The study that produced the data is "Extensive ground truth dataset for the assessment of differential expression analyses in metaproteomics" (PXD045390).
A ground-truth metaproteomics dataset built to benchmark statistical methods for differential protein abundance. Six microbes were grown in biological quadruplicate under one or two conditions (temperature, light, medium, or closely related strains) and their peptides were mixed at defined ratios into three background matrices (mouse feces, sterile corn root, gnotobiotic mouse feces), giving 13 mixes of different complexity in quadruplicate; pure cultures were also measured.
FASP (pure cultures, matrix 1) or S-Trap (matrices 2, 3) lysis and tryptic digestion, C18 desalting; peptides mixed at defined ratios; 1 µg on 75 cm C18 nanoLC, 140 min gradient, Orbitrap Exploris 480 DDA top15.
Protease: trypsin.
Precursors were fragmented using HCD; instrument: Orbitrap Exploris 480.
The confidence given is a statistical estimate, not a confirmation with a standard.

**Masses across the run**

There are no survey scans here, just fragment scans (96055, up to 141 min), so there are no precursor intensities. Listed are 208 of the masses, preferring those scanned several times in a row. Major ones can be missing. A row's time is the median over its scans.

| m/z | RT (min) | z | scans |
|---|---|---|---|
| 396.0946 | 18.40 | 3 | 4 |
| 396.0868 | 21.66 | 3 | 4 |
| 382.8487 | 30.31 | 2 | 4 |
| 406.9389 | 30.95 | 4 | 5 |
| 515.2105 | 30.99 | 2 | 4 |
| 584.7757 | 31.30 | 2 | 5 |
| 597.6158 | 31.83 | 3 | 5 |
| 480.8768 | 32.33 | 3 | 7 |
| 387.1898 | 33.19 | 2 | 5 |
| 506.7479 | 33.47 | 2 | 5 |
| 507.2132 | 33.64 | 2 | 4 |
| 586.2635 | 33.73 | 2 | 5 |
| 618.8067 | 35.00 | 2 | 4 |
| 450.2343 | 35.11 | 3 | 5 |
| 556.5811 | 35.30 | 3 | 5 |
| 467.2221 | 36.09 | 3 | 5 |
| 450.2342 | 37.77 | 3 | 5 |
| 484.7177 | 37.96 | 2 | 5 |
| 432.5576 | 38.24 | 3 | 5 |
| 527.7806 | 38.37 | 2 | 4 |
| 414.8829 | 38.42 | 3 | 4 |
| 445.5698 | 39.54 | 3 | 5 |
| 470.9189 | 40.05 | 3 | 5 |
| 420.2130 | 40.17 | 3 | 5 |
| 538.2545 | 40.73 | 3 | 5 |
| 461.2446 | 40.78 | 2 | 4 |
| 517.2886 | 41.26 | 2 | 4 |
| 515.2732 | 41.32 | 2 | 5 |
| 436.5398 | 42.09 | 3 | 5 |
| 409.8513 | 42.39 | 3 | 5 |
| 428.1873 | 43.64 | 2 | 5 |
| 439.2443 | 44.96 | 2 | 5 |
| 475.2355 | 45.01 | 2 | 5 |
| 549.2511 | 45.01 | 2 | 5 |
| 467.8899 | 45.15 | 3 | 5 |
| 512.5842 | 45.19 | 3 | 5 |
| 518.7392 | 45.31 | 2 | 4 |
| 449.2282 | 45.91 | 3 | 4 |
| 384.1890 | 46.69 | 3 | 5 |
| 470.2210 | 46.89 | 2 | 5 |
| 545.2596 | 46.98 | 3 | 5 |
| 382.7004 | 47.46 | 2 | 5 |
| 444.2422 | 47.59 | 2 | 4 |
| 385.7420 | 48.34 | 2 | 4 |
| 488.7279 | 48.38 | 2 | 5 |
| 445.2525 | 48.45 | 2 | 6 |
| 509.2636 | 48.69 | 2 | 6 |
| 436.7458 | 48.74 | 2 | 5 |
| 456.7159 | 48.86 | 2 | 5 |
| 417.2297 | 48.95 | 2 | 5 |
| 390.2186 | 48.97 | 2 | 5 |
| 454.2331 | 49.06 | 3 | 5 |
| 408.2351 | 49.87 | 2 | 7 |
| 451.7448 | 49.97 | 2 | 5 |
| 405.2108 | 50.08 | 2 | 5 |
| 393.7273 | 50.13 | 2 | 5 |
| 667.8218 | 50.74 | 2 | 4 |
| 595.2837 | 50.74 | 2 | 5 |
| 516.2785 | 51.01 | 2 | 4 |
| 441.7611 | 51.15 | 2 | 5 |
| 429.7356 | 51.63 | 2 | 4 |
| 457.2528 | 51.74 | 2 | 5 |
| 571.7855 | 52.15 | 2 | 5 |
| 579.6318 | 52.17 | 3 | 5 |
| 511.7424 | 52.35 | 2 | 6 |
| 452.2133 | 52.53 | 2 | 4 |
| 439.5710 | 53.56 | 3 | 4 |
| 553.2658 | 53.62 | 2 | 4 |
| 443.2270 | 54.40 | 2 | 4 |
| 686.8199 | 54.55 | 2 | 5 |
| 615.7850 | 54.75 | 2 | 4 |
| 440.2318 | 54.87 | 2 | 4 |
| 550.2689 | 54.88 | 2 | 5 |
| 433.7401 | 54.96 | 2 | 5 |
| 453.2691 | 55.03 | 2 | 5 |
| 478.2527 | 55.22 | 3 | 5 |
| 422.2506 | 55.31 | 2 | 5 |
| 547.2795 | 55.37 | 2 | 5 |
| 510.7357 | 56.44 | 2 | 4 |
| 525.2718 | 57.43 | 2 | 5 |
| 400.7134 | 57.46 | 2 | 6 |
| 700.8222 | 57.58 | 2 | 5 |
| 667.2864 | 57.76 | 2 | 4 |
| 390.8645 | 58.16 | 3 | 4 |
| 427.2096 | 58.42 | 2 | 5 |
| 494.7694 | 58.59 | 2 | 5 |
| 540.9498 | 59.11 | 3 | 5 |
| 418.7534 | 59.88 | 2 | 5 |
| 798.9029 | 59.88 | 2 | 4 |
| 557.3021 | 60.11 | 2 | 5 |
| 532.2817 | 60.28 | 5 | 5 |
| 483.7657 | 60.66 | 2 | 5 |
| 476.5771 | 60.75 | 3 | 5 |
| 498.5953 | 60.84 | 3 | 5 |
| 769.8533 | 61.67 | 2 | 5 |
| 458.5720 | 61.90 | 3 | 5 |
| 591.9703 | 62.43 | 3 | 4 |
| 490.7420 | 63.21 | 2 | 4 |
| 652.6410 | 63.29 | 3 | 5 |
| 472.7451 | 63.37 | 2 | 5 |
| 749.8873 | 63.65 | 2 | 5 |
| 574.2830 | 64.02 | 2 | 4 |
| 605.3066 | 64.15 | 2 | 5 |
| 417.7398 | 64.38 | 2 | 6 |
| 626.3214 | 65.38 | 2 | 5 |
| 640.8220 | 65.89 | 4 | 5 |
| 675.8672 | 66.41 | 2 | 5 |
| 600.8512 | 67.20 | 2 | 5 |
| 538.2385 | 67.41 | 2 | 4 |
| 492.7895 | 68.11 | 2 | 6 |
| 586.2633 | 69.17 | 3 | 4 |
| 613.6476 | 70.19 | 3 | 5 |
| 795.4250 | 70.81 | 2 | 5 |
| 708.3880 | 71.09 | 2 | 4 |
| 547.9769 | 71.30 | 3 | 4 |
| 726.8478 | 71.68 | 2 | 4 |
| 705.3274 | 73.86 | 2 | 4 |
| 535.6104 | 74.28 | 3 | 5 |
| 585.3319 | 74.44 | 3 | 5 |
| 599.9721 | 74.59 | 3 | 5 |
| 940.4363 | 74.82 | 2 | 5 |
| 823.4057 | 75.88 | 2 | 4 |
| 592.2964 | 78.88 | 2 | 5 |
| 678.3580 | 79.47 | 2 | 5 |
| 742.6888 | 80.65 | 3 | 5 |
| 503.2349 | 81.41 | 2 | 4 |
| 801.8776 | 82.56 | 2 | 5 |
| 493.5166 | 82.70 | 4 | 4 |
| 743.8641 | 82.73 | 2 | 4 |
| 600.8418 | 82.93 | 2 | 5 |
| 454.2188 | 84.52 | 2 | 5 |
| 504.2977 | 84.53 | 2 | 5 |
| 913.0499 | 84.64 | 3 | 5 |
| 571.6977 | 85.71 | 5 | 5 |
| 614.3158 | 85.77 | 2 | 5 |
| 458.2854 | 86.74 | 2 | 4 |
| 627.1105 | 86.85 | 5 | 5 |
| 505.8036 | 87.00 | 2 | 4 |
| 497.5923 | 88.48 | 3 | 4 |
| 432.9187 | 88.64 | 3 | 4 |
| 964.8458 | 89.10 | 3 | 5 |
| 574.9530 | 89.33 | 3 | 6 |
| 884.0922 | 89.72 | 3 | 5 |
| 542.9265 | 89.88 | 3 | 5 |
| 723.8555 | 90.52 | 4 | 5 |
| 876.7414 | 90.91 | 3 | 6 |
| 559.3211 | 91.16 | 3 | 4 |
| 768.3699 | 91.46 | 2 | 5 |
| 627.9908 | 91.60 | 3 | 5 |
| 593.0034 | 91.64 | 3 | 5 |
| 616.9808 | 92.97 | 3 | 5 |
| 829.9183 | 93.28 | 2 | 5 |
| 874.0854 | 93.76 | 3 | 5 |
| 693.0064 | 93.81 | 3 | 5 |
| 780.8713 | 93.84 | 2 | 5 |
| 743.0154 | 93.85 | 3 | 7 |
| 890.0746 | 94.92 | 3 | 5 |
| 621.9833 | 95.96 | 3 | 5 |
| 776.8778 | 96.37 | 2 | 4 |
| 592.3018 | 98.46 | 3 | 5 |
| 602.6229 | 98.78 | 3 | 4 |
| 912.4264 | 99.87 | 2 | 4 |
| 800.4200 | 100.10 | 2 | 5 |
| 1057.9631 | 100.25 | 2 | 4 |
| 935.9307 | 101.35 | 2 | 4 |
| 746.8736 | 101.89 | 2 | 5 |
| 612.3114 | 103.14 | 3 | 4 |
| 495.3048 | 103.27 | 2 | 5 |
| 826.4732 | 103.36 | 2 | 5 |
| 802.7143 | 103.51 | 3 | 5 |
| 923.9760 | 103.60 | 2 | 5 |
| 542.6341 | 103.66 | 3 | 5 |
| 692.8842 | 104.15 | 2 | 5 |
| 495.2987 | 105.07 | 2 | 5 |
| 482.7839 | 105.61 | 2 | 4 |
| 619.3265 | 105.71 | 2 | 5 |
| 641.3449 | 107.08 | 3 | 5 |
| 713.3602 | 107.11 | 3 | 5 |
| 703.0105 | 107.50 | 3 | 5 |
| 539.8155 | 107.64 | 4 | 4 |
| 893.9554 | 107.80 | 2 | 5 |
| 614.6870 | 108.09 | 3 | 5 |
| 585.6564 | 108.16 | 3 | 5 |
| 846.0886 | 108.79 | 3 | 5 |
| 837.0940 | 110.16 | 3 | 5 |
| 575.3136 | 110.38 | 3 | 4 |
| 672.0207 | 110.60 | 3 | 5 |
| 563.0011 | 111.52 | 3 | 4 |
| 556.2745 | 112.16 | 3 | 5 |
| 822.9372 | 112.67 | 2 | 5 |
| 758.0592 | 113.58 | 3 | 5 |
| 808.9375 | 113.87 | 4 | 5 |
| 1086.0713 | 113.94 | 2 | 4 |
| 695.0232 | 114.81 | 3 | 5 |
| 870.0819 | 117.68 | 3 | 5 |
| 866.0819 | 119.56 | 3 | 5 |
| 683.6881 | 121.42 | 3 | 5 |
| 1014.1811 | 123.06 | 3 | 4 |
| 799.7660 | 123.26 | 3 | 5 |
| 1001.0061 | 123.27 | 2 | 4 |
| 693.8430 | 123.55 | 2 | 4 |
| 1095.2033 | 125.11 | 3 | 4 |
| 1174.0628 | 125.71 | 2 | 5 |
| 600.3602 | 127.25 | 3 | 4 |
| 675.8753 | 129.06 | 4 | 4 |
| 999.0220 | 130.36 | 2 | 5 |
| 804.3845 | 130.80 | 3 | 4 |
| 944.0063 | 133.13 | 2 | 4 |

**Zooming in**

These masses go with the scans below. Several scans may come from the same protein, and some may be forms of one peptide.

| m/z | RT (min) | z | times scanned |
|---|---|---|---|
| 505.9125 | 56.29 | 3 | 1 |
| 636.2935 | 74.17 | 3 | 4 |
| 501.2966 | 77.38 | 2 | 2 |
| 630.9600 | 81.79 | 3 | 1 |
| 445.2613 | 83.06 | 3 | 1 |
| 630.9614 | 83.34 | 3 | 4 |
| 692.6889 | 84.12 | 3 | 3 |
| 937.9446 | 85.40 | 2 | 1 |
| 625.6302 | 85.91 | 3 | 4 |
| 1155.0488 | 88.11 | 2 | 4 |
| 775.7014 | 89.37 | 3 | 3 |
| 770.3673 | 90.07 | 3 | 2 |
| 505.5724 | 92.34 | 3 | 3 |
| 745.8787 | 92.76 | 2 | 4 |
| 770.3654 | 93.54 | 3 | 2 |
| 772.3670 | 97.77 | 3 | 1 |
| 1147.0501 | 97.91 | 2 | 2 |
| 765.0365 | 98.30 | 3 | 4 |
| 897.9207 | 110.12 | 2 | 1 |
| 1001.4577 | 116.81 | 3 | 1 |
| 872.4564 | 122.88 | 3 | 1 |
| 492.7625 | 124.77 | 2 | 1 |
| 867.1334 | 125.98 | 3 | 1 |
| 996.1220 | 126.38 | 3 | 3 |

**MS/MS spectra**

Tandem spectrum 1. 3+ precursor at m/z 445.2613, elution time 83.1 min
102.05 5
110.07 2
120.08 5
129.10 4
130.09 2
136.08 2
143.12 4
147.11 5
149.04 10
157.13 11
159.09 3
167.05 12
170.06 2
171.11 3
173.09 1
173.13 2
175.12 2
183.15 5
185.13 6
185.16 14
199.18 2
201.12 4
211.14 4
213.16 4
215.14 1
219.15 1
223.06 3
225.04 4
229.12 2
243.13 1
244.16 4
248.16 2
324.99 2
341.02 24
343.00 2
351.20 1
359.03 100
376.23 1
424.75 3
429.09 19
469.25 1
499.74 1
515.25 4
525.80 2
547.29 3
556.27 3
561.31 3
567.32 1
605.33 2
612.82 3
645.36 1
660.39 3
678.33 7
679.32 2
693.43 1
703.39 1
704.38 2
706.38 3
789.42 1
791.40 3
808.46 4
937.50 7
Interpreted peaks: 102.05: imm(E); 120.08: imm(F); 129.10: y1-H2O; 130.09: y1-NH3; 147.11: y1; 185.16: a2; 213.16: b2; 351.20: y3; 469.25: y8++; 525.80: y9++; 561.31: y10++; 693.43: y6; 808.46: y7; 937.50: y8
First choice: LVALEDTIKGFK
Confidence: probable, 90%
From: ATP synthase subunit beta (atpD, Q1MAZ2, Rhizobium johnstonii)

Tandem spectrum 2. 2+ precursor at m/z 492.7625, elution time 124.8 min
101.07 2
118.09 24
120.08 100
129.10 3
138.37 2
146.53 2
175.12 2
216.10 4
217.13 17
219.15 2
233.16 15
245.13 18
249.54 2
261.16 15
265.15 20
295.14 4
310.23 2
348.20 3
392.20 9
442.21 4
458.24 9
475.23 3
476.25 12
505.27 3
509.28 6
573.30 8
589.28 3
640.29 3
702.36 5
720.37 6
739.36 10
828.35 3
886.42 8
Interpreted peaks: 101.07: imm(Q); 118.09: y1; 120.08: imm(F); 216.10: SQ internal; 217.13: PF-CO internal; 233.16: a2; 245.13: PF internal; 261.16: b2; 265.15: y2; 348.20: b3; 392.20: PFF internal; 458.24: b4-H2O; 476.25: b4; 509.28: y4; 573.30: b5; 702.36: b6-H2O; 720.37: b6
First choice: FLSQPFFV
Confidence: confident, 99%
From: ATP synthase subunit beta (atpD, Q1MAZ2, Rhizobium johnstonii) (or a close relative)

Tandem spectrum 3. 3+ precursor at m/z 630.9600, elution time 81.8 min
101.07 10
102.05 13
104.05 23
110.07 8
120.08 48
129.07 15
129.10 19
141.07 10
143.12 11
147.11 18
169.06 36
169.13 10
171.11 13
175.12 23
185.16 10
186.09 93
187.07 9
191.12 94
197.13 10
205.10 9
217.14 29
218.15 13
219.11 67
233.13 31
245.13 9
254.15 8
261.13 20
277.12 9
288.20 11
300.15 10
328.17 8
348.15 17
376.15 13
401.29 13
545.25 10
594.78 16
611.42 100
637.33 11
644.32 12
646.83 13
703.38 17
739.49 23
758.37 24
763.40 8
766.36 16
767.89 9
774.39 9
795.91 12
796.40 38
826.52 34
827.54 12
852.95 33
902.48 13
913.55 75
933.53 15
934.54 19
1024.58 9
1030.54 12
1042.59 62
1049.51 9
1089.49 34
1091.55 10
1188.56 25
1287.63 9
Interpreted peaks: 102.05: imm(E); 104.05: imm(M); 110.07: imm(H); 175.12: y1; 197.13: b2-CH4SO; 233.13: a2; 261.13: b2; 348.15: a3; 376.15: b3; 545.25: y9++; 594.78: y10++; 637.33: y5; 644.32: y11++; 758.37: y13++; 774.39: y6; 1089.49: y9; 1188.56: y10; 1287.63: y11
First choice: M(+15.99)LDPMVVGEEHYEVAR
Confidence: probable, 90%
Alternatives: MLDPM(+15.99)VVGEEHYEVAR - unlikely, 10%
From: ATP synthase subunit beta (atpD, Q1MAZ2, Rhizobium johnstonii)
Likely interfering peptide: AFESSQPILLR [z=2] - 219.11: b2; 288.20: y2; 401.29: y3; 611.42: y5; 739.49: y6; 826.52: y7; 913.55: y8; 1042.59: y9

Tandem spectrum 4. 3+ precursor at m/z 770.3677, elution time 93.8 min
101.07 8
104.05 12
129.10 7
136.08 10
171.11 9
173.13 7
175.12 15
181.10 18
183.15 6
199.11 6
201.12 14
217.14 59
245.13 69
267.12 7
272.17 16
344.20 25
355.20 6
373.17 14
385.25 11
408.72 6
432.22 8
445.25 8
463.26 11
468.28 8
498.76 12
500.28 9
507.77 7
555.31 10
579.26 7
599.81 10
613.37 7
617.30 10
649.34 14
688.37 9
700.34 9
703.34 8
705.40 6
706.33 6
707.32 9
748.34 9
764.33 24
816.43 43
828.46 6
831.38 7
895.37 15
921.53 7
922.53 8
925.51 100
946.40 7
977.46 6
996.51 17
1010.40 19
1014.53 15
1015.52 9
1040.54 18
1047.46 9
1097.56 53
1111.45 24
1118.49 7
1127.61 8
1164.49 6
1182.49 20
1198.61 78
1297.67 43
Interpreted peaks: 101.07: imm(Q); 104.05: imm(M); 136.08: imm(Y); 175.12: y1; 183.15: a2; 355.20: PSAV internal; 432.22: y3; 468.28: b5; 579.26: y4; 688.37: b7; 700.34: y6-CH4SO; 707.32: y5; 764.33: y6; 816.43: b8; 831.38: y7-CH4SO; 895.37: y7; 946.40: y8-CH4SO; 996.51: b10-H2O; 1010.40: y8; 1014.53: b10; 1047.46: y9-CH4SO; 1111.45: y9; 1118.49: y10-CH4SO; 1127.61: b11; 1182.49: y10
First choice: IPSAVGYQPTLATDMGQM(+15.99)QER
Confidence: confident, 98%
From: ATP synthase subunit beta (atpD, Q1MAZ2, Rhizobium johnstonii)

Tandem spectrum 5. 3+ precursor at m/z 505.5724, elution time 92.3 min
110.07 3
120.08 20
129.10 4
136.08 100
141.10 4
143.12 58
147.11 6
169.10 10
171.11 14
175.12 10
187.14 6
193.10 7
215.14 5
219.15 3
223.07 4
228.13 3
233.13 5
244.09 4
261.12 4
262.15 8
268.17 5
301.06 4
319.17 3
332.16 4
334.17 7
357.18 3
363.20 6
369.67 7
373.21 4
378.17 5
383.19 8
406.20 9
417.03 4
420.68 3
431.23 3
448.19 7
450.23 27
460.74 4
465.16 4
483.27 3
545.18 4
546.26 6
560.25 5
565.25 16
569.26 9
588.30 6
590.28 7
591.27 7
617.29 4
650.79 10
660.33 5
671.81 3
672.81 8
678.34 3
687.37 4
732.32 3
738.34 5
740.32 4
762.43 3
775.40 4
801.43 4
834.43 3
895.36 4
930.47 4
Interpreted peaks: 136.08: imm(Y); 141.10: PA-CO internal; 143.12: a2; 169.10: PA internal; 171.11: b2; 175.12: y1; 233.13: YP-CO internal; 261.12: YP internal; 262.15: y2; 268.17: PAV internal; 334.17: b3; 363.20: y3; 431.23: b4; 450.23: y4; 465.16: D(+23.96)PLD internal; 565.25: y5; 591.27: y11++; 617.29: PAVD(+23.96)PL internal; 660.33: y6-H2O; 672.81: y12++; 678.34: y6; 740.32: b7; 775.40: y7
First choice: GIYPAVDPLDSTSR, carrying an aluminium ion in place of three protons (+23.958 Da) at an undetermined site
Confidence: probable, 90%
From: ATP synthase subunit beta (atpD, Q1MAZ2, Rhizobium johnstonii) (or a close relative)

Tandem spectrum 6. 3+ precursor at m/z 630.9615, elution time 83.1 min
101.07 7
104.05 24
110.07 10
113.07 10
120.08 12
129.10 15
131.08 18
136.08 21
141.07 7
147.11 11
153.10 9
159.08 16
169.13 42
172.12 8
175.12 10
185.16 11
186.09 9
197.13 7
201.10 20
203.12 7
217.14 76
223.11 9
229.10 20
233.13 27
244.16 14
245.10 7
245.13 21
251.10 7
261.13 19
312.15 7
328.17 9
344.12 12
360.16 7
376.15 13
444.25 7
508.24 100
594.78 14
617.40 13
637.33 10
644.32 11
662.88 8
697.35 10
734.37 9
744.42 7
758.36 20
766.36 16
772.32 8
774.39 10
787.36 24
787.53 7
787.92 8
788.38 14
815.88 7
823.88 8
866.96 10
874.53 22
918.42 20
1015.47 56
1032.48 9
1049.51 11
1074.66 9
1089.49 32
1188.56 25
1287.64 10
The same precursor as scan 3. The peaks in common include that scan's y5, y6, y9, y10, y10++, y11, y11++ and y13++.
Interpreted peaks: 104.05: imm(M); 110.07: imm(H); 136.08: imm(Y); 175.12: y1; 197.13: b2-CH4SO; 233.13: a2; 261.13: b2; 312.15: b3-CH4SO; 328.17: PMV internal; 376.15: b3; 594.78: y10++; 637.33: y5; 644.32: y11++; 758.36: y13++; 774.39: y6; 815.88: y14++; 1032.48: y8; 1089.49: y9; 1188.56: y10; 1287.64: y11
First choice: M(+15.99)LDPMVVGEEHYEVAR
Confidence: possible, 55%
Alternatives: MLDPM(+15.99)VVGEEHYEVAR - possible, 40%
From: ATP synthase subunit beta (atpD, Q1MAZ2, Rhizobium johnstonii)

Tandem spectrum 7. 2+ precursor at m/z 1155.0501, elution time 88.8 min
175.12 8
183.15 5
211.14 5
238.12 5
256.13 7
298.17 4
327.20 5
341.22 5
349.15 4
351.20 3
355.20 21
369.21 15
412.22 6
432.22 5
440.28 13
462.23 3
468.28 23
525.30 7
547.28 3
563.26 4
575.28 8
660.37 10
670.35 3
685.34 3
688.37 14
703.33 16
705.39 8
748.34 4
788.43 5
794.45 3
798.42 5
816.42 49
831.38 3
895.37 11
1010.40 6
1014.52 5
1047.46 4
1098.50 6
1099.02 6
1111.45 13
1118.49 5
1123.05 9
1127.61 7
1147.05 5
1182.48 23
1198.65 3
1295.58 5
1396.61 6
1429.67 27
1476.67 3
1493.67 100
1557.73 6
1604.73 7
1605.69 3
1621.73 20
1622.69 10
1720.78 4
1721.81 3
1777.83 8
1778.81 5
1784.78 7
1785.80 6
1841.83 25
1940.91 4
The same neutral mass as scan 4, at another charge, but 5 min earlier. A modification may sit on another residue here, which would move the fragments between the two sites. Shared peaks include scan 4's b10, b11, y1, y3, y7, y8, y9 and y10.
Interpreted peaks: 175.12: y1; 183.15: a2; 211.14: b2; 238.12: PSA-H2O internal; 256.13: PSA internal; 298.17: b3; 341.22: a4; 349.15: GYQ internal; 351.20: b4-H2O; 355.20: PSAV internal; 369.21: b4; 412.22: PSAVG internal; 432.22: y3; 440.28: a5; 468.28: b5; 525.30: b6; 563.26: y4; 575.28: PSAVGY internal; 660.37: a7; 670.35: b7-H2O; 688.37: b7; 748.34: y6; 788.43: a8; 798.42: b8-H2O; 816.42: b8; 831.38: y7-CH4SO; 895.37: y7; 1010.40: y8; 1014.52: b10; 1047.46: y9-CH4SO; 1098.50: y20++; 1111.45: y9; 1118.49: y10-CH4SO; 1123.05: precursor-CH4SO++; 1127.61: b11; 1182.48: y10; 1198.65: b12; 1295.58: y11; 1396.61: y12; 1429.67: y13-CH4SO; 1493.67: y13; 1557.73: y14-CH4SO; 1621.73: y14; 1784.78: y15; 1841.83: y16; 1940.91: y17
First choice: IPSAVGYQPTLATDM(+15.99)GQMQER
Confidence: confident, 99%
From: ATP synthase subunit beta (atpD, Q1MAZ2, Rhizobium johnstonii)

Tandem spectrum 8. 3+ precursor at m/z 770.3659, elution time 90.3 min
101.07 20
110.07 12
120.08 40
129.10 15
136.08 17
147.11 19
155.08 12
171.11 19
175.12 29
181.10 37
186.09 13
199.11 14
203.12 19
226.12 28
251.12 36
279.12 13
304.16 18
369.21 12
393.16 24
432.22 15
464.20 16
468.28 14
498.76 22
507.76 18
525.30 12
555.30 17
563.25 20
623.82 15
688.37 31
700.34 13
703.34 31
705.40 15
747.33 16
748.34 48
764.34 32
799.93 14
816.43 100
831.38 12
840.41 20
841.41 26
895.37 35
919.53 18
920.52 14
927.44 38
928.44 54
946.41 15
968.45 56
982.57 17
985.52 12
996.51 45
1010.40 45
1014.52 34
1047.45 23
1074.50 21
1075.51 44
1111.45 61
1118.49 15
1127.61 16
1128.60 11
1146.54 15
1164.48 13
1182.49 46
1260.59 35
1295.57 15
Same precursor as scan 4, but 3 min earlier. A modification may sit on another residue here, which would move the fragments between the two sites. The peaks in common include that scan's b10, b11, y1, y3, y7, y8, y9 and y10.
Interpreted peaks: 101.07: imm(Q); 136.08: imm(Y); 171.11: AV internal; 175.12: y1; 181.10: PT-H2O internal; 186.09: GQ internal; 199.11: PT internal; 226.12: QP internal; 304.16: y2; 369.21: b4; 432.22: y3; 468.28: b5; 525.30: b6; 563.25: y4; 688.37: b7; 747.33: y13++; 748.34: y6; 816.43: b8; 895.37: y7; 946.41: y8-CH4SO; 996.51: b10-H2O; 1010.40: y8; 1014.52: b10; 1047.45: y9-CH4SO; 1111.45: y9; 1118.49: y10-CH4SO; 1127.61: b11; 1164.48: y10-H2O; 1182.49: y10; 1295.57: y11
First choice: IPSAVGYQPTLATDM(+15.99)GQMQER
Confidence: probable, 95%
From: ATP synthase subunit beta (atpD, Q1MAZ2, Rhizobium johnstonii)
Likely interfering peptide: FMNAFSGGTDLSYK [z=2] - 147.11: y1; 279.12: b2; 393.16: b3; 464.20: b4; 840.41: y8; 927.44: y9; 1074.50: y10

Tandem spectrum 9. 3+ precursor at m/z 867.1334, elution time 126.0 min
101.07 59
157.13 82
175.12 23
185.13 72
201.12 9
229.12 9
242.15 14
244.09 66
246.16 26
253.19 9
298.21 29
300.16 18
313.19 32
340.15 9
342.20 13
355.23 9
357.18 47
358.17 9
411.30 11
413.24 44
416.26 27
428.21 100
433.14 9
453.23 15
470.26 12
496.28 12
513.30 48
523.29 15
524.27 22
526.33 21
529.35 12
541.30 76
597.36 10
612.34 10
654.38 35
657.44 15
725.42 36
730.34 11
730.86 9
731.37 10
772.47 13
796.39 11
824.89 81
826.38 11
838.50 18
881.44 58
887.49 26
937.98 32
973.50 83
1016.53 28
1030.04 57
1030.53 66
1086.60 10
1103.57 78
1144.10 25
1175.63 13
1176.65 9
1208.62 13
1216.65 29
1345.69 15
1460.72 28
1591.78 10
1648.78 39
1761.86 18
Interpreted peaks: 101.07: imm(Q); 157.13: a2; 175.12: y1; 185.13: b2; 201.12: LS internal; 229.12: DI internal; 242.15: LQ internal; 244.09: QD internal; 246.16: y2; 298.21: IIA internal; 313.19: b3; 342.20: DII internal; 355.23: AILG internal; 357.18: LQD internal; 411.30: IIAI internal; 413.24: DIIA internal; 416.26: y4; 428.21: b4; 433.14: GMDE internal; 470.26: LQDI internal; 513.30: a5; 523.29: b5-H2O; 524.27: b5-NH3; 529.35: y5; 541.30: b5; 654.38: b6; 657.44: y6; 725.42: b7; 730.86: y13++; 731.37: y13++ 13C; 772.47: y7; 796.39: y14++; 824.89: y15++; 838.50: b8; 881.44: y16++; 887.49: y8; 937.98: y17++; 973.50: y18++; 1016.53: y9; 1030.04: y19++; 1103.57: y10; 1144.10: y21++; 1216.65: y11; 1345.69: y12; 1460.72: y13; 1648.78: y15; 1761.86: y16
First choice: ALQDIIAILGMDELSEDDKIAVAR
Confidence: probable, 90%
From: ATP synthase subunit beta (atpD, Q1MAZ2, Rhizobium johnstonii)

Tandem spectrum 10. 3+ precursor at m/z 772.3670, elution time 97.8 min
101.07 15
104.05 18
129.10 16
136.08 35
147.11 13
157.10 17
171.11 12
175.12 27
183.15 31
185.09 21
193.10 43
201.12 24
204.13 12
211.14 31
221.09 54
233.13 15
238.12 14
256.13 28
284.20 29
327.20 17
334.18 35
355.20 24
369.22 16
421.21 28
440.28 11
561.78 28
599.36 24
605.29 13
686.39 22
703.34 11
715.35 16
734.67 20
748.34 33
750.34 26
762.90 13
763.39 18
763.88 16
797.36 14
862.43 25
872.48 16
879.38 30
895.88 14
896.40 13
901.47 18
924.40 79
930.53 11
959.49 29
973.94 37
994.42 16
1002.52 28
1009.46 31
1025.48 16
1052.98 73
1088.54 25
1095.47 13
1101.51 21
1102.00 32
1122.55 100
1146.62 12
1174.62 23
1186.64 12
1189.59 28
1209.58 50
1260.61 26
Interpreted peaks: nothing assigned
First choice: unknown

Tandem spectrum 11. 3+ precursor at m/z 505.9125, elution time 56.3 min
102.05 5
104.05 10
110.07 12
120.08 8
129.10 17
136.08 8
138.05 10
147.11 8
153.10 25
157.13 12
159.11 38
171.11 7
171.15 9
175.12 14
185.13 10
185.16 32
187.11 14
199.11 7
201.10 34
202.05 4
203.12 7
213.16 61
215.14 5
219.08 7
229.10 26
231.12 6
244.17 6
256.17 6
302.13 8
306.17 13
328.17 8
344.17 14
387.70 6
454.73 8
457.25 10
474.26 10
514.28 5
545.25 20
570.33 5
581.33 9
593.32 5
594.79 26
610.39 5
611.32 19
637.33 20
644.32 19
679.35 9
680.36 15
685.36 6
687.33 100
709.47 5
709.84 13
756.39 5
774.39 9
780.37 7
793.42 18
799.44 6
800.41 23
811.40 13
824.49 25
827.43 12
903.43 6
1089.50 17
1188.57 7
Against scan 3, the neutral mass is about 375.14 Da lighter. The peaks in common include that scan's y1, y5, y6, y9, y9++, y10, y10++ and y11++.
Interpreted peaks: 102.05: imm(E); 104.05: imm(M); 110.07: imm(H); 136.08: imm(Y); 175.12: y1; 201.10: a2; 229.10: b2; 256.17: VVG internal; 328.17: b3; 387.70: y6++; 474.26: y4; 545.25: y9++; 594.79: y10++; 637.33: y5; 644.32: y11++; 709.84: y12++; 774.39: y6; 903.43: y7; 1089.50: y9; 1188.57: y10
First choice: PMVVGEEHYEVAR
Confidence: confident, 99%
From: ATP synthase subunit beta (atpD, Q1MAZ2, Rhizobium johnstonii)

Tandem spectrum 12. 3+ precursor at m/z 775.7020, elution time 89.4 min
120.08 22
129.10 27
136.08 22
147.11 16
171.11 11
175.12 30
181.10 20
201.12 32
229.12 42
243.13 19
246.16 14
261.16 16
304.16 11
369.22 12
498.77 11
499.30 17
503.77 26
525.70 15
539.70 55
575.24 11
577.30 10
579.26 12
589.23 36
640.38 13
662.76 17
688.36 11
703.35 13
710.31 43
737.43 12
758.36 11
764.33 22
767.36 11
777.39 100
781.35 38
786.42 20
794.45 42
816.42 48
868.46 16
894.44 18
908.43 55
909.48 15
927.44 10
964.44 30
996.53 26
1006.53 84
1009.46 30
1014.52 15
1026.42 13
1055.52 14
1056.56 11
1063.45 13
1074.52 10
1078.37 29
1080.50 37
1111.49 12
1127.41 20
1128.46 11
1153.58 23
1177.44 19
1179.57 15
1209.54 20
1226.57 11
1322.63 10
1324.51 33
Relative to scan 7, this peptide measures about 16.00 Da heavier. Shared peaks include that scan's b4, b7, b8, b10 and y1. Shifted by that mass: that scan's y4 to 579.26, y6 to 764.33, y8 to 1026.42.
Interpreted peaks: 136.08: imm(Y); 175.12: y1; 304.16: y2; 369.22: b4; 579.26: y4; 688.36: b7; 764.33: y6; 816.42: b8; 996.53: b10-H2O; 1014.52: b10; 1026.42: y8
First choice: IPSAVGYQPTLATDM(+15.99)GQM(+15.99)QER
Confidence: probable, 90%
From: ATP synthase subunit beta (atpD, Q1MAZ2, Rhizobium johnstonii)

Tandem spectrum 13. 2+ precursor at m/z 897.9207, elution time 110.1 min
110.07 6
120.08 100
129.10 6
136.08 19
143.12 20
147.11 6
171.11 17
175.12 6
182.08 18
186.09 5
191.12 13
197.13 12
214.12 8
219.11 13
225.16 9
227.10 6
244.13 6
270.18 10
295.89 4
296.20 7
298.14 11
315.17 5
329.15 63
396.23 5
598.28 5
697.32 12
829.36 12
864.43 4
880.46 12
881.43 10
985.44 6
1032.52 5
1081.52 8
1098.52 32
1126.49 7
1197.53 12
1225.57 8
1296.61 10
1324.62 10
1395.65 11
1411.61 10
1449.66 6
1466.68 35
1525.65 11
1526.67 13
Interpreted peaks: 110.07: imm(H); 120.08: imm(F); 136.08: imm(Y); 143.12: a2; 171.11: b2; 182.08: y1; 191.12: AF-CO internal; 214.12: VN internal; 219.11: AF internal; 227.10: PE internal; 270.18: b3; 298.14: PEA internal; 329.15: y2; 697.32: y6; 985.44: b9; 1098.52: b10; 1225.57: y10; 1296.61: a12; 1324.62: b12; 1395.65: b13; 1411.61: y12; 1449.66: b14-NH3; 1466.68: b14; 1525.65: y13
First choice: GLVNGEYDHLPEAAFY
Confidence: confident, 99%
From: ATP synthase subunit beta (atpD, Q1MAZ2, Rhizobium johnstonii)

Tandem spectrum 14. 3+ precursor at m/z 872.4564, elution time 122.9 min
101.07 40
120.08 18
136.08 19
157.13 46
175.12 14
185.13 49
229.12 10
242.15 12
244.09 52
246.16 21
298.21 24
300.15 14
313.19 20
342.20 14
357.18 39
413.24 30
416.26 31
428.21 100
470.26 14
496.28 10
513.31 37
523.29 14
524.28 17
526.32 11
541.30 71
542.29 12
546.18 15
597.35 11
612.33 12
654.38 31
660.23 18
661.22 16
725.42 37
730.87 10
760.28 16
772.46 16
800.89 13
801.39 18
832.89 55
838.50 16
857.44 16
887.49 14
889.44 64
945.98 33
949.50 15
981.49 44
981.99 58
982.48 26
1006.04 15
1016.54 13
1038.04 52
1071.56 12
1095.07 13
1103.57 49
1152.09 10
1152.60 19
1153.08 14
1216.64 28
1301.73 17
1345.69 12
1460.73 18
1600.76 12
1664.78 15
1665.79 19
Relative to scan 9, the neutral mass is about 15.97 Da heavier. Shared peaks include scan 9's y7, y8, y9, y10, y11, y12, y13 and y13++. Moved by the same mass, divided by the ion's charge: that scan's y15 to 1664.78, y15++ to 832.89, y16++ to 889.44, y17++ to 945.98, y18++ to 981.49.
Interpreted peaks: 101.07: imm(Q); 157.13: a2; 175.12: y1; 185.13: b2; 229.12: DI internal; 242.15: LQ internal; 244.09: QD internal; 246.16: y2; 298.21: IIA internal; 313.19: b3; 342.20: DII internal; 357.18: LQD internal; 413.24: DIIA internal; 416.26: y4; 428.21: b4; 470.26: LQDI internal; 513.31: a5; 523.29: b5-H2O; 524.28: b5-NH3; 541.30: b5; 654.38: b6; 725.42: b7; 730.87: y13++; 772.46: y7; 800.89: y15-CH4SO++; 801.39: y15-CH4SO++ 13C; 832.89: y15++; 838.50: b8; 857.44: y16-CH4SO++; 887.49: y8; 889.44: y16++; 945.98: y17++; 949.50: y18-CH4SO++; 981.49: y18++; 981.99: y18++ 13C; 1006.04: y19-CH4SO++; 1016.54: y9; 1038.04: y19++; 1103.57: y10; 1152.09: y21++; 1216.64: y11; 1345.69: y12; 1460.73: y13; 1664.78: y15; 1665.79: y15 13C
First choice: ALQDIIAILGM(+15.99)DELSEDDKIAVAR
Confidence: probable, 90%
Alternatives: ALQDIIAILGM(+15.99)DELSEEDKVAVAR - unlikely, 10%
From: ATP synthase subunit beta (atpD, Q1MAZ2, Rhizobium johnstonii)

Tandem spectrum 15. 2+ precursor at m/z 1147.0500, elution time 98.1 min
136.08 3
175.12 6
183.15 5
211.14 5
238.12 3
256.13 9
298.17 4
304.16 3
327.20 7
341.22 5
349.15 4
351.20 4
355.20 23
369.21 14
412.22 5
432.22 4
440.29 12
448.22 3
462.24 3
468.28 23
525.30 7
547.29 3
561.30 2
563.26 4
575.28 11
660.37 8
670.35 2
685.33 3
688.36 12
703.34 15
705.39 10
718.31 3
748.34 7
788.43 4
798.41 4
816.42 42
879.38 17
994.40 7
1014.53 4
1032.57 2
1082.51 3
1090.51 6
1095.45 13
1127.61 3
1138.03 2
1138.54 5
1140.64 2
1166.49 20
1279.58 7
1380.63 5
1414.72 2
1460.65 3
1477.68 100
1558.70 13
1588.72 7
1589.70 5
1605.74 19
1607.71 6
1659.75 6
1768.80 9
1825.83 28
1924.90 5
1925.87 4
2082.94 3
Compared with scan 8, the neutral mass is about 15.99 Da lighter. Shared peaks include scan 8's b8, b10, b11, y1, y2, y3, y4 and y6. Moved by the same mass: scan 8's y7 to 879.38, y8 to 994.40, y9 to 1095.45, y10 to 1166.49, y11 to 1279.58.
Interpreted peaks: 136.08: imm(Y); 175.12: y1; 183.15: a2; 211.14: b2; 238.12: PSA-H2O internal; 256.13: PSA internal; 298.17: b3; 304.16: y2; 341.22: a4; 349.15: GYQ internal; 351.20: b4-H2O; 355.20: PSAV internal; 369.21: b4; 412.22: PSAVG internal; 432.22: y3; 440.29: a5; 448.22: VGYQ internal; 468.28: b5; 525.30: b6; 563.26: y4; 575.28: PSAVGY internal; 660.37: a7; 670.35: b7-H2O; 688.36: b7; 748.34: y6; 788.43: a8; 798.41: b8-H2O; 816.42: b8; 879.38: y7; 994.40: y8; 1014.53: b10; 1090.51: y20++; 1095.45: y9; 1127.61: b11; 1138.03: precursor-H2O++; 1138.54: precursor-NH3++; 1166.49: y10; 1279.58: y11; 1380.63: y12; 1414.72: b14; 1460.65: y13-NH3; 1477.68: y13; 1588.72: y14-NH3; 1605.74: y14; 1768.80: y15; 1825.83: y16; 1924.90: y17; 2082.94: y19
First choice: IPSAVGYQPTLATDMGQMQER
Confidence: confident, 99%
From: ATP synthase subunit beta (atpD, Q1MAZ2, Rhizobium johnstonii)

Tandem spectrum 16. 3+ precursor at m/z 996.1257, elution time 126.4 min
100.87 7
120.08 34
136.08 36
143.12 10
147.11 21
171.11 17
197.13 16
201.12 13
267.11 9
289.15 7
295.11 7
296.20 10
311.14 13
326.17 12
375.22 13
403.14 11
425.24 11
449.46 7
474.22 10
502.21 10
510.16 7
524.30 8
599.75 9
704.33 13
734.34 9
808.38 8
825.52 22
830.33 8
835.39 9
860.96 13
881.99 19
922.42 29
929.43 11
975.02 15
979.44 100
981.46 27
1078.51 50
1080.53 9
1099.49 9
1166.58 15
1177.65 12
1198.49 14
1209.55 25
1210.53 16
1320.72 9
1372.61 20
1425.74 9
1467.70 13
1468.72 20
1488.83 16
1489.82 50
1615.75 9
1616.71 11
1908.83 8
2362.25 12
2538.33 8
Interpreted peaks: 120.08: imm(F); 136.08: imm(Y); 143.12: a2; 147.11: y1; 171.11: b2; 267.11: YM-CO internal; 295.11: YM internal; 311.14: FY internal; 375.22: y3; 734.34: b7; 835.39: y7; 922.42: y8; 979.44: y9; 1078.51: y10; 1099.49: b10; 1209.55: y11; 1372.61: y12; 1467.70: b14; 1908.83: b17
First choice: GLVN(+0.98)GEYDHLPEAAFYMVGSMEEAVEK
Confidence: possible, 60%
From: ATP synthase subunit beta (atpD, Q1MAZ2, Rhizobium johnstonii), if the peptide is right

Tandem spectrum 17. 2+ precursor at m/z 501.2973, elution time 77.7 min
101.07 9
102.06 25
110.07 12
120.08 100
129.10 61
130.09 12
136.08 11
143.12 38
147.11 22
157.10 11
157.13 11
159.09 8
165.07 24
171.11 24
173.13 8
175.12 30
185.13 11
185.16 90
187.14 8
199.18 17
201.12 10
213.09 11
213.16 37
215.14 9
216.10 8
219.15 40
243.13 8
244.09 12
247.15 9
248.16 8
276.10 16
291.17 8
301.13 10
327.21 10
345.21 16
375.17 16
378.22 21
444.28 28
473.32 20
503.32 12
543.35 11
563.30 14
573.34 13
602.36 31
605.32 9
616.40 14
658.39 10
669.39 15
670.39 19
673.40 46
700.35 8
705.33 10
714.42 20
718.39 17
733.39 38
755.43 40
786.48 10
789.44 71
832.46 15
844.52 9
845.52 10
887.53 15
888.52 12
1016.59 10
Against scan 1, this peptide measures about 332.18 Da lighter. The peaks in common include that scan's b2 and y1. Moved by the same mass: that scan's y8 to 605.32 (y5 here).
Interpreted peaks: 102.06: imm(E); 129.10: y1-H2O; 130.09: y1-NH3; 147.11: y1; 185.16: a2; 213.16: b2; 605.32: y5; 718.39: y6; 789.44: y7; 888.52: y8
First choice: LVALEDTIK
Confidence: confident, 99%
From: ATP synthase subunit beta (atpD, Q1MAZ2, Rhizobium johnstonii)
Likely interfering peptide: M(+15.99)QVIETLAEGLKR [z=3] - 175.12: y1; 276.10: b2; 375.17: b3; 473.32: y4; 602.36: y5; 673.40: y6; 786.48: y7; 887.53: y8

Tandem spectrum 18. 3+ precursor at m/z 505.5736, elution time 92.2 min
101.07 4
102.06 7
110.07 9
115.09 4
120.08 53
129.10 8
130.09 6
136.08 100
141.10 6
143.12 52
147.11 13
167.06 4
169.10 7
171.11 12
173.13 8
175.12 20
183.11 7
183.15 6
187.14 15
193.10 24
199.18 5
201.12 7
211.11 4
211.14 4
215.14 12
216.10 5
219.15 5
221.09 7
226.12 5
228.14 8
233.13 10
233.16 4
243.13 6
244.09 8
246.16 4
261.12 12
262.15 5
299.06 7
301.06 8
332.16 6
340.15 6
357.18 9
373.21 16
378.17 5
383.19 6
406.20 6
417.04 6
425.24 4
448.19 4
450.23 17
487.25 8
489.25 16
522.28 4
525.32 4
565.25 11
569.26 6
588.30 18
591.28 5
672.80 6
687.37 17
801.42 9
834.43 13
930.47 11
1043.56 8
Interpreted peaks: 136.08: imm(Y); 143.12: a2; 171.11: b2; 175.12: y1; 262.15: y2; 332.16: YPA internal; 450.23: y4; 591.28: y11++; 672.80: y12++
First choice: GIYPAVDPLDSTSR with an aluminium ion in place of three protons (+23.958 Da); the site is not settled
Confidence: possible, 40%
From: ATP synthase subunit beta (atpD, Q1MAZ2, Rhizobium johnstonii) (or a close relative), if the peptide is right

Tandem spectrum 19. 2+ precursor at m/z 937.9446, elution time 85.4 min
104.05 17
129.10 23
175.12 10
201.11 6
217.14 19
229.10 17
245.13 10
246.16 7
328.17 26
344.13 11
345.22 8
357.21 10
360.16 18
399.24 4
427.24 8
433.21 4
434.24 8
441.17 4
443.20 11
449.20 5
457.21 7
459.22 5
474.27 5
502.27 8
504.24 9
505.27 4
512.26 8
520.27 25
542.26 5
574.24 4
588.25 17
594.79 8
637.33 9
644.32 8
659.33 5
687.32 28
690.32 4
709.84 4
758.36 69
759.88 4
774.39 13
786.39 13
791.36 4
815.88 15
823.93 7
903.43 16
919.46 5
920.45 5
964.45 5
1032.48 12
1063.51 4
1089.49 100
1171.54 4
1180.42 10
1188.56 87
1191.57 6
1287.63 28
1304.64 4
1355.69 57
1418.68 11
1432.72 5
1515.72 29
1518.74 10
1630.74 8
Against scan 3, the neutral mass is about 15.98 Da lighter. Recurring here: that scan's y1, y5, y6, y9, y10, y11, y11++ and y13++.
Interpreted peaks: 104.05: imm(M); 175.12: y1; 201.11: PM-CO internal; 217.14: a2; 229.10: PM internal; 245.13: b2; 246.16: y2; 328.17: PMV internal; 344.13: DPM internal; 345.22: y3; 360.16: b3; 427.24: PMVV internal; 443.20: DPMV internal; 457.21: b4; 474.27: y4; 588.25: b5; 637.33: y5; 644.32: y11++; 659.33: a6; 687.32: b6; 709.84: y12++; 758.36: y13++; 774.39: y6; 786.39: b7; 815.88: y14++; 903.43: y7; 1032.48: y8; 1089.49: y9; 1171.54: y10-NH3; 1188.56: y10; 1287.63: y11; 1418.68: y12; 1515.72: y13; 1630.74: y14
First choice: MLDPMVVGEEHYEVAR
Confidence: confident, 99%
From: ATP synthase subunit beta (atpD, Q1MAZ2, Rhizobium johnstonii)

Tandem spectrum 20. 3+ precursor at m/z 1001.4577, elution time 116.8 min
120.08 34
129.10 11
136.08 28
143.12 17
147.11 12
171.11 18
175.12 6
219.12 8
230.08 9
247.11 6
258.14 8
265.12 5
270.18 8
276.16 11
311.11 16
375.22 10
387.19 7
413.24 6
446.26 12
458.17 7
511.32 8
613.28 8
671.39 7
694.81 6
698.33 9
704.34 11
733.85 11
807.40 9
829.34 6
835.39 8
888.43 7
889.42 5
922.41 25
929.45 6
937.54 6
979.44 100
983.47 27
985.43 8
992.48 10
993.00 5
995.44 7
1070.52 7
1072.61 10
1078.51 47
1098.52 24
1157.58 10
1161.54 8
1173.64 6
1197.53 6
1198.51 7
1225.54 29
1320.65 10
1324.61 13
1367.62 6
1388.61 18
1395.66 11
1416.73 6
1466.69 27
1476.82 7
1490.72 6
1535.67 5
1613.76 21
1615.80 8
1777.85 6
Interpreted peaks: 120.08: imm(F); 129.10: y1-H2O; 136.08: imm(Y); 143.12: a2; 147.11: y1; 171.11: b2; 219.12: AF internal; 247.11: M(+15.99)V internal; 258.14: y2-H2O; 270.18: b3; 276.16: y2; 311.11: YM(+15.99) internal; 375.22: y3; 446.26: y4; 458.17: FYM(+15.99) internal; 613.28: y11++; 694.81: y12++; 698.33: b13++; 704.34: y6; 733.85: b14++; 807.40: b15++; 835.39: y7; 922.41: y8; 979.44: y9; 985.43: b9; 995.44: precursor-NH3+++; 1078.51: y10; 1098.52: b10; 1161.54: y11-CH4SO; 1225.54: y11; 1324.61: b12; 1388.61: y12; 1395.66: b13; 1466.69: b14; 1535.67: y13; 1613.76: b15
First choice: GLVNGEYDHLPEAAFYM(+15.99)VGSMEEAVEK selected as M+1
Confidence: confident, 99%
From: ATP synthase subunit beta (atpD, Q1MAZ2, Rhizobium johnstonii)

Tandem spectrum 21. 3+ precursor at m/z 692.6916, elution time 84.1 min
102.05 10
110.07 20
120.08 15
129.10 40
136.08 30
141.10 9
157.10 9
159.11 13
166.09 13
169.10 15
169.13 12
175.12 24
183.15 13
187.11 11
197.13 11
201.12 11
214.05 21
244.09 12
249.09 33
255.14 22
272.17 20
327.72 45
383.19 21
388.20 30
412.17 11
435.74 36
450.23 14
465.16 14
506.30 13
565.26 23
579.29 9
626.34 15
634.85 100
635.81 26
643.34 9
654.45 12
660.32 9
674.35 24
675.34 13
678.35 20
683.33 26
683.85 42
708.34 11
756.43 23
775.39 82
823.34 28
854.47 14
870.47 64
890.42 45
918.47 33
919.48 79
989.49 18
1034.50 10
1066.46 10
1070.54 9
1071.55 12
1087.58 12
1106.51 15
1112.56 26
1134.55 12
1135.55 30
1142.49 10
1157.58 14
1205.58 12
Relative to scan 5, the neutral mass is about 561.36 Da heavier. Recurring here: scan 5's y1, y4, y5, y6 and y7.
Interpreted peaks: 102.05: imm(E); 136.08: imm(Y); 175.12: y1; 201.12: b2; 383.19: b4-H2O; 388.20: y7++; 450.23: y4; 565.26: y5; 579.29: y11++; 643.34: b6; 660.32: y6-H2O; 678.35: y6; 756.43: b7; 775.39: y7; 890.42: y8; 919.48: b8; 989.49: y9; 1070.54: b10-NH3; 1071.55: b10-NH3 13C; 1087.58: b10; 1157.58: y11
First choice: SIAEK(+57.02)GIYPAVDPLDSTSR
Confidence: likely, 75%
From: ATP synthase subunit beta (atpD, Q1MAZ2, Rhizobium johnstonii), if the peptide is right

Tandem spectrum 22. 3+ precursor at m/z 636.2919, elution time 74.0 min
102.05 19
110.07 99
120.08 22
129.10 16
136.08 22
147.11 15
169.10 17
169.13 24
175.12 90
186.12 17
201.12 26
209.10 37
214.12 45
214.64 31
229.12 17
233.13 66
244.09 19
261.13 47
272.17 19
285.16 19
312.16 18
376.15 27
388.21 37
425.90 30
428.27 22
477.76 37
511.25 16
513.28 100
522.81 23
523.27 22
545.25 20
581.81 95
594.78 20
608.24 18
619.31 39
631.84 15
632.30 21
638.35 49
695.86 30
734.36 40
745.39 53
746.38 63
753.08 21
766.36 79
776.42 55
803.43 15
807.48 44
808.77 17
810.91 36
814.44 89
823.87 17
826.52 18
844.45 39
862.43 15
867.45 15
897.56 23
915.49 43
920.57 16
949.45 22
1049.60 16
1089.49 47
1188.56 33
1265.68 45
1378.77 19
Relative to scan 3, this peptide measures about 16.00 Da heavier. The peaks in common include scan 3's b2, y1, y9, y9++, y10 and y10++. Moved by the same mass, divided by the ion's charge: scan 3's y13++ to 766.36.
Interpreted peaks: 102.05: imm(E); 110.07: imm(H); 136.08: imm(Y); 175.12: y1; 233.13: a2; 261.13: b2; 312.16: b3-CH4SO; 511.25: y13+++; 545.25: y9++; 594.78: y10++; 734.36: y13-CH4SO++; 766.36: y13++; 823.87: y14++; 1089.49: y9; 1188.56: y10
First choice: M(+15.99)LDPM(+15.99)VVGEEHYEVAR
Confidence: probable, 90%
From: ATP synthase subunit beta (atpD, Q1MAZ2, Rhizobium johnstonii)
Likely interfering peptide: VNAIRPGVIETDLHASGGLPDRPR [z=4] - 214.12: b2; 272.17: y2; 285.16: b3; 428.27: y3; 807.48: b8; 920.57: b9; 1049.60: b10; 1265.68: b12; 1378.77: b13

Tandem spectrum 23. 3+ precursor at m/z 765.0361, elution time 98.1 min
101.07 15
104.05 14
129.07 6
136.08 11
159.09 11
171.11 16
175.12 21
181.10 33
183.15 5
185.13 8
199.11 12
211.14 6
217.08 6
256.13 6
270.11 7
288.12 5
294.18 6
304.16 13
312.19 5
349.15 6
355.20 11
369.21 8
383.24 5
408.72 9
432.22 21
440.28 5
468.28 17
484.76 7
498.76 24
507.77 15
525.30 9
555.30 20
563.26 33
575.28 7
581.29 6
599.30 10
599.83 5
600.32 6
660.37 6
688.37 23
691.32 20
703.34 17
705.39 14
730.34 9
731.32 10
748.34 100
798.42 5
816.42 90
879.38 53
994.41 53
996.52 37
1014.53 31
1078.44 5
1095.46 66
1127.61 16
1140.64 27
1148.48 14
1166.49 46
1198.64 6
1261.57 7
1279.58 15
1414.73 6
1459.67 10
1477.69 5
The same neutral mass as scan 15, in a different charge state and at about the same time. Shared peaks include that scan's y4, y6, y7, y8, y9, y10, y11 and y13.
Interpreted peaks: 101.07: imm(Q); 104.05: imm(M); 136.08: imm(Y); 171.11: AV internal; 175.12: y1; 181.10: PT-H2O internal; 183.15: a2; 185.13: LA internal; 199.11: PT internal; 211.14: b2; 217.08: TD internal; 270.11: ATD-H2O internal; 288.12: ATD internal; 294.18: PTL-H2O internal; 304.16: y2; 312.19: PTL internal; 349.15: GYQ internal; 355.20: PSAV internal; 369.21: b4; 432.22: y3; 440.28: a5; 468.28: b5; 525.30: b6; 563.26: y4; 575.28: PSAVGY internal; 599.30: PTLATD internal; 688.37: b7; 691.32: y5; 731.32: y6-NH3; 748.34: y6; 798.42: b8-H2O; 816.42: b8; 879.38: y7; 994.41: y8; 996.52: b10-H2O; 1014.53: b10; 1078.44: y9-NH3; 1095.46: y9; 1127.61: b11; 1148.48: y10-H2O; 1166.49: y10; 1198.64: b12; 1261.57: y11-H2O; 1279.58: y11; 1414.73: b14; 1459.67: y13-H2O; 1477.69: y13
First choice: IPSAVGYQPTLATDMGQMQER
Confidence: confident, 98%
From: ATP synthase subunit beta (atpD, Q1MAZ2, Rhizobium johnstonii)

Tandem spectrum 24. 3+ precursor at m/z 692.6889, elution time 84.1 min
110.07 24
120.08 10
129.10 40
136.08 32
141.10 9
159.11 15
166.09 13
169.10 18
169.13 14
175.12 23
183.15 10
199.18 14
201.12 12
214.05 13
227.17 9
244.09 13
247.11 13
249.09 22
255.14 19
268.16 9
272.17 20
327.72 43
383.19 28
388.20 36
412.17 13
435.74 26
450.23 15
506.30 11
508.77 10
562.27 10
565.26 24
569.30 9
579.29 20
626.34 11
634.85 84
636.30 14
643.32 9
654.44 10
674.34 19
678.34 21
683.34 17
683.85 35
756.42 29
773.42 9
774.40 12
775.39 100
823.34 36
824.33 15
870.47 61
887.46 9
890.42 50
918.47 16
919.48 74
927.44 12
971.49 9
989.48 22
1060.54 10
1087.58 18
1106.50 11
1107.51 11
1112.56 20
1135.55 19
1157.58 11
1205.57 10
Compared with scan 5, the neutral mass is about 561.35 Da heavier. The peaks in common include scan 5's y1, y4, y5, y6 and y7.
Interpreted peaks: 136.08: imm(Y); 141.10: PA-CO internal; 169.10: PA internal; 175.12: y1; 201.12: b2; 268.16: PAV internal; 383.19: b4-H2O; 388.20: y7++; 450.23: y4; 508.77: b9++; 565.26: y5; 569.30: b5-NH3; 579.29: y11++; 678.34: y6; 756.42: b7; 775.39: y7; 890.42: y8; 919.48: b8; 971.49: y9-H2O; 989.48: y9; 1060.54: y10; 1087.58: b10; 1157.58: y11
First choice: SIAEK(+57.02)GIYPAVDPLDSTSR
Confidence: likely, 75%
From: ATP synthase subunit beta (atpD, Q1MAZ2, Rhizobium johnstonii), if the peptide is right

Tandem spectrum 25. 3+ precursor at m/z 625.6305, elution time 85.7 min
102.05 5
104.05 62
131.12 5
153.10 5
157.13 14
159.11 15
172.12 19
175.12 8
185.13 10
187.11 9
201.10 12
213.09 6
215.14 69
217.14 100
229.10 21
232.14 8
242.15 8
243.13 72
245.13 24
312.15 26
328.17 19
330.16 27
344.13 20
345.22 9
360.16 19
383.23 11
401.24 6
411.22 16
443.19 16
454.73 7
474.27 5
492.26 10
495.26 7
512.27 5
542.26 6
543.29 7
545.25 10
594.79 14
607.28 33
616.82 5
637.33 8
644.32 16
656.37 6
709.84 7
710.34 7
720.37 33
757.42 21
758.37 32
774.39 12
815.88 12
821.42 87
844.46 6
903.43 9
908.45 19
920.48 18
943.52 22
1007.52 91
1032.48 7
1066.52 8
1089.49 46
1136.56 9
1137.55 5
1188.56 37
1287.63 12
The same neutral mass as scan 19, at another charge and at about the same time. The peaks in common include that scan's y8, y9, y10, y11, y11++, y12++, y13++ and y14++.
Interpreted peaks: 102.05: imm(E); 104.05: imm(M); 175.12: y1; 217.14: a2; 245.13: b2; 328.17: PMV internal; 344.13: DPM internal; 345.22: y3; 360.16: b3; 443.19: DPMV internal; 474.27: y4; 545.25: y9++; 594.79: y10++; 637.33: y5; 644.32: y11++; 709.84: y12++; 710.34: y12++ 13C; 758.37: y13++; 774.39: y6; 815.88: y14++; 903.43: y7; 1032.48: y8; 1089.49: y9; 1188.56: y10; 1287.63: y11
First choice: MLDPMVVGEEHYEVAR
Confidence: confident, 99%
From: ATP synthase subunit beta (atpD, Q1MAZ2, Rhizobium johnstonii)
Likely interfering peptide: LESVTLDM(+15.99)LGR [z=2] - 232.14: y2; 243.13: b2; 330.16: b3; 492.26: y4; 607.28: y5; 720.37: y6; 821.42: y7; 920.48: y8; 1007.52: y9; 1136.56: y10

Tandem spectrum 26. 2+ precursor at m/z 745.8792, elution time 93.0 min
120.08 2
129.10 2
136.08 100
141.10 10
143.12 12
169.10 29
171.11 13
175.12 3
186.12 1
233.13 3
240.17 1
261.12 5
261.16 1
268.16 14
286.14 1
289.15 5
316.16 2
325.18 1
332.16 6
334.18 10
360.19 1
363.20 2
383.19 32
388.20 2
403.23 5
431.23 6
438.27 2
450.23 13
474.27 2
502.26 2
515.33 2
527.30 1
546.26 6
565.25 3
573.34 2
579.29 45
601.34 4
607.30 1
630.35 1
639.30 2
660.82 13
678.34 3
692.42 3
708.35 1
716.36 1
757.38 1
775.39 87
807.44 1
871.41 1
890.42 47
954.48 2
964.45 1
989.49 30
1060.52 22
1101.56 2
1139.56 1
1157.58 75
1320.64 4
Against scan 5, this peptide measures about 23.95 Da lighter. The peaks in common include scan 5's b3, b4, y1, y3, y4, y5, y6 and y7. Moved by the same mass, divided by the ion's charge: scan 5's b7 to 716.36, y11++ to 579.29, y12++ to 660.82.
Interpreted peaks: 136.08: imm(Y); 141.10: PA-CO internal; 143.12: a2; 169.10: PA internal; 171.11: b2; 175.12: y1; 233.13: YP-CO internal; 261.12: YP internal; 268.16: PAV internal; 316.16: b3-H2O; 332.16: YPA internal; 334.18: b3; 363.20: y3; 383.19: PAVD internal; 388.20: y7++; 403.23: a4; 431.23: b4; 450.23: y4; 474.27: a5; 502.26: b5; 565.25: y5; 573.34: a6; 579.29: y11++; 601.34: b6; 660.82: y12++; 678.34: y6; 716.36: b7; 757.38: y7-H2O; 775.39: y7; 890.42: y8; 989.49: y9; 1060.52: y10; 1139.56: y11-H2O; 1157.58: y11; 1320.64: y12
First choice: GIYPAVDPLDSTSR
Confidence: confident, 99%
From: ATP synthase subunit beta (atpD, Q1MAZ2, Rhizobium johnstonii) (or a close relative)

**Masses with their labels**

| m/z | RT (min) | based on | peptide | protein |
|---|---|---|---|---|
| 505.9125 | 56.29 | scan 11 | PMVVGEEHYEVAR | atpD |
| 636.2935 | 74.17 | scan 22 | M(+15.99)LDPM(+15.99)VVGEEHYEVAR | atpD |
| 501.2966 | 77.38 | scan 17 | LVALEDTIK | atpD |
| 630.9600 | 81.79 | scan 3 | M(+15.99)LDPMVVGEEHYEVAR (site uncertain) | atpD |
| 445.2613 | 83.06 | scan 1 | LVALEDTIKGFK | atpD |
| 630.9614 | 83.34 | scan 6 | M(+15.99)LDPMVVGEEHYEVAR (site uncertain) | atpD |
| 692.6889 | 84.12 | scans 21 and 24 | SIAEK(+57.02)GIYPAVDPLDSTSR (uncertain) | atpD, if the peptide is right |
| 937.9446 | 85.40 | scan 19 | MLDPMVVGEEHYEVAR | atpD |
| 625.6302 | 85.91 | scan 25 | MLDPMVVGEEHYEVAR | atpD |
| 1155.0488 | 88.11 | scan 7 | IPSAVGYQPTLATDM(+15.99)GQMQER | atpD |
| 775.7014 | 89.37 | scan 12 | IPSAVGYQPTLATDM(+15.99)GQM(+15.99)QER | atpD |
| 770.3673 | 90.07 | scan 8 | IPSAVGYQPTLATDM(+15.99)GQMQER | atpD |
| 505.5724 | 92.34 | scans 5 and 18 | GIYPAVDPLDSTSR plus an aluminium ion in place of three protons (+23.958 Da), site not determined | atpD (or a close relative) |
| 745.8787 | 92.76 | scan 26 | GIYPAVDPLDSTSR | atpD (or a close relative) |
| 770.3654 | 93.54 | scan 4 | IPSAVGYQPTLATDMGQM(+15.99)QER | atpD |
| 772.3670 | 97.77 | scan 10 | unknown | - |
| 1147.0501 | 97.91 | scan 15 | IPSAVGYQPTLATDMGQMQER | atpD |
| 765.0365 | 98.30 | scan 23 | IPSAVGYQPTLATDMGQMQER | atpD |
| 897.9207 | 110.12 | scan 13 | GLVNGEYDHLPEAAFY | atpD |
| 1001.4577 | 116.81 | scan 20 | GLVNGEYDHLPEAAFYM(+15.99)VGSMEEAVEK selected as M+1 | atpD |
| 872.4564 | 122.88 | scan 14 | ALQDIIAILGM(+15.99)DELSEDDKIAVAR | atpD |
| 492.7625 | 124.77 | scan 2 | FLSQPFFV | atpD (or a close relative) |
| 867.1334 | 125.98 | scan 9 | ALQDIIAILGMDELSEDDKIAVAR | atpD |
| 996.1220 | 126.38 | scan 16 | GLVN(+0.98)GEYDHLPEAAFYMVGSMEEAVEK (uncertain) | atpD, if the peptide is right |

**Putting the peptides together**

- Scans 1, 2, 3, 4, 5, 6, 7, 8, 9, 11, 12, 13, 14, 15, 17, 19, 20, 22, 23, 25 and 26: 10 peptides of ATP synthase subunit beta (atpD, Q1MAZ2, Rhizobium johnstonii). These scans cover residues 277-297, 345-374, 385-408, 415-422 and 433-471 of its 478 residues. 2 of the peptides could also come from a close relative. Scans 16, 18, 21 and 24 may belong here too.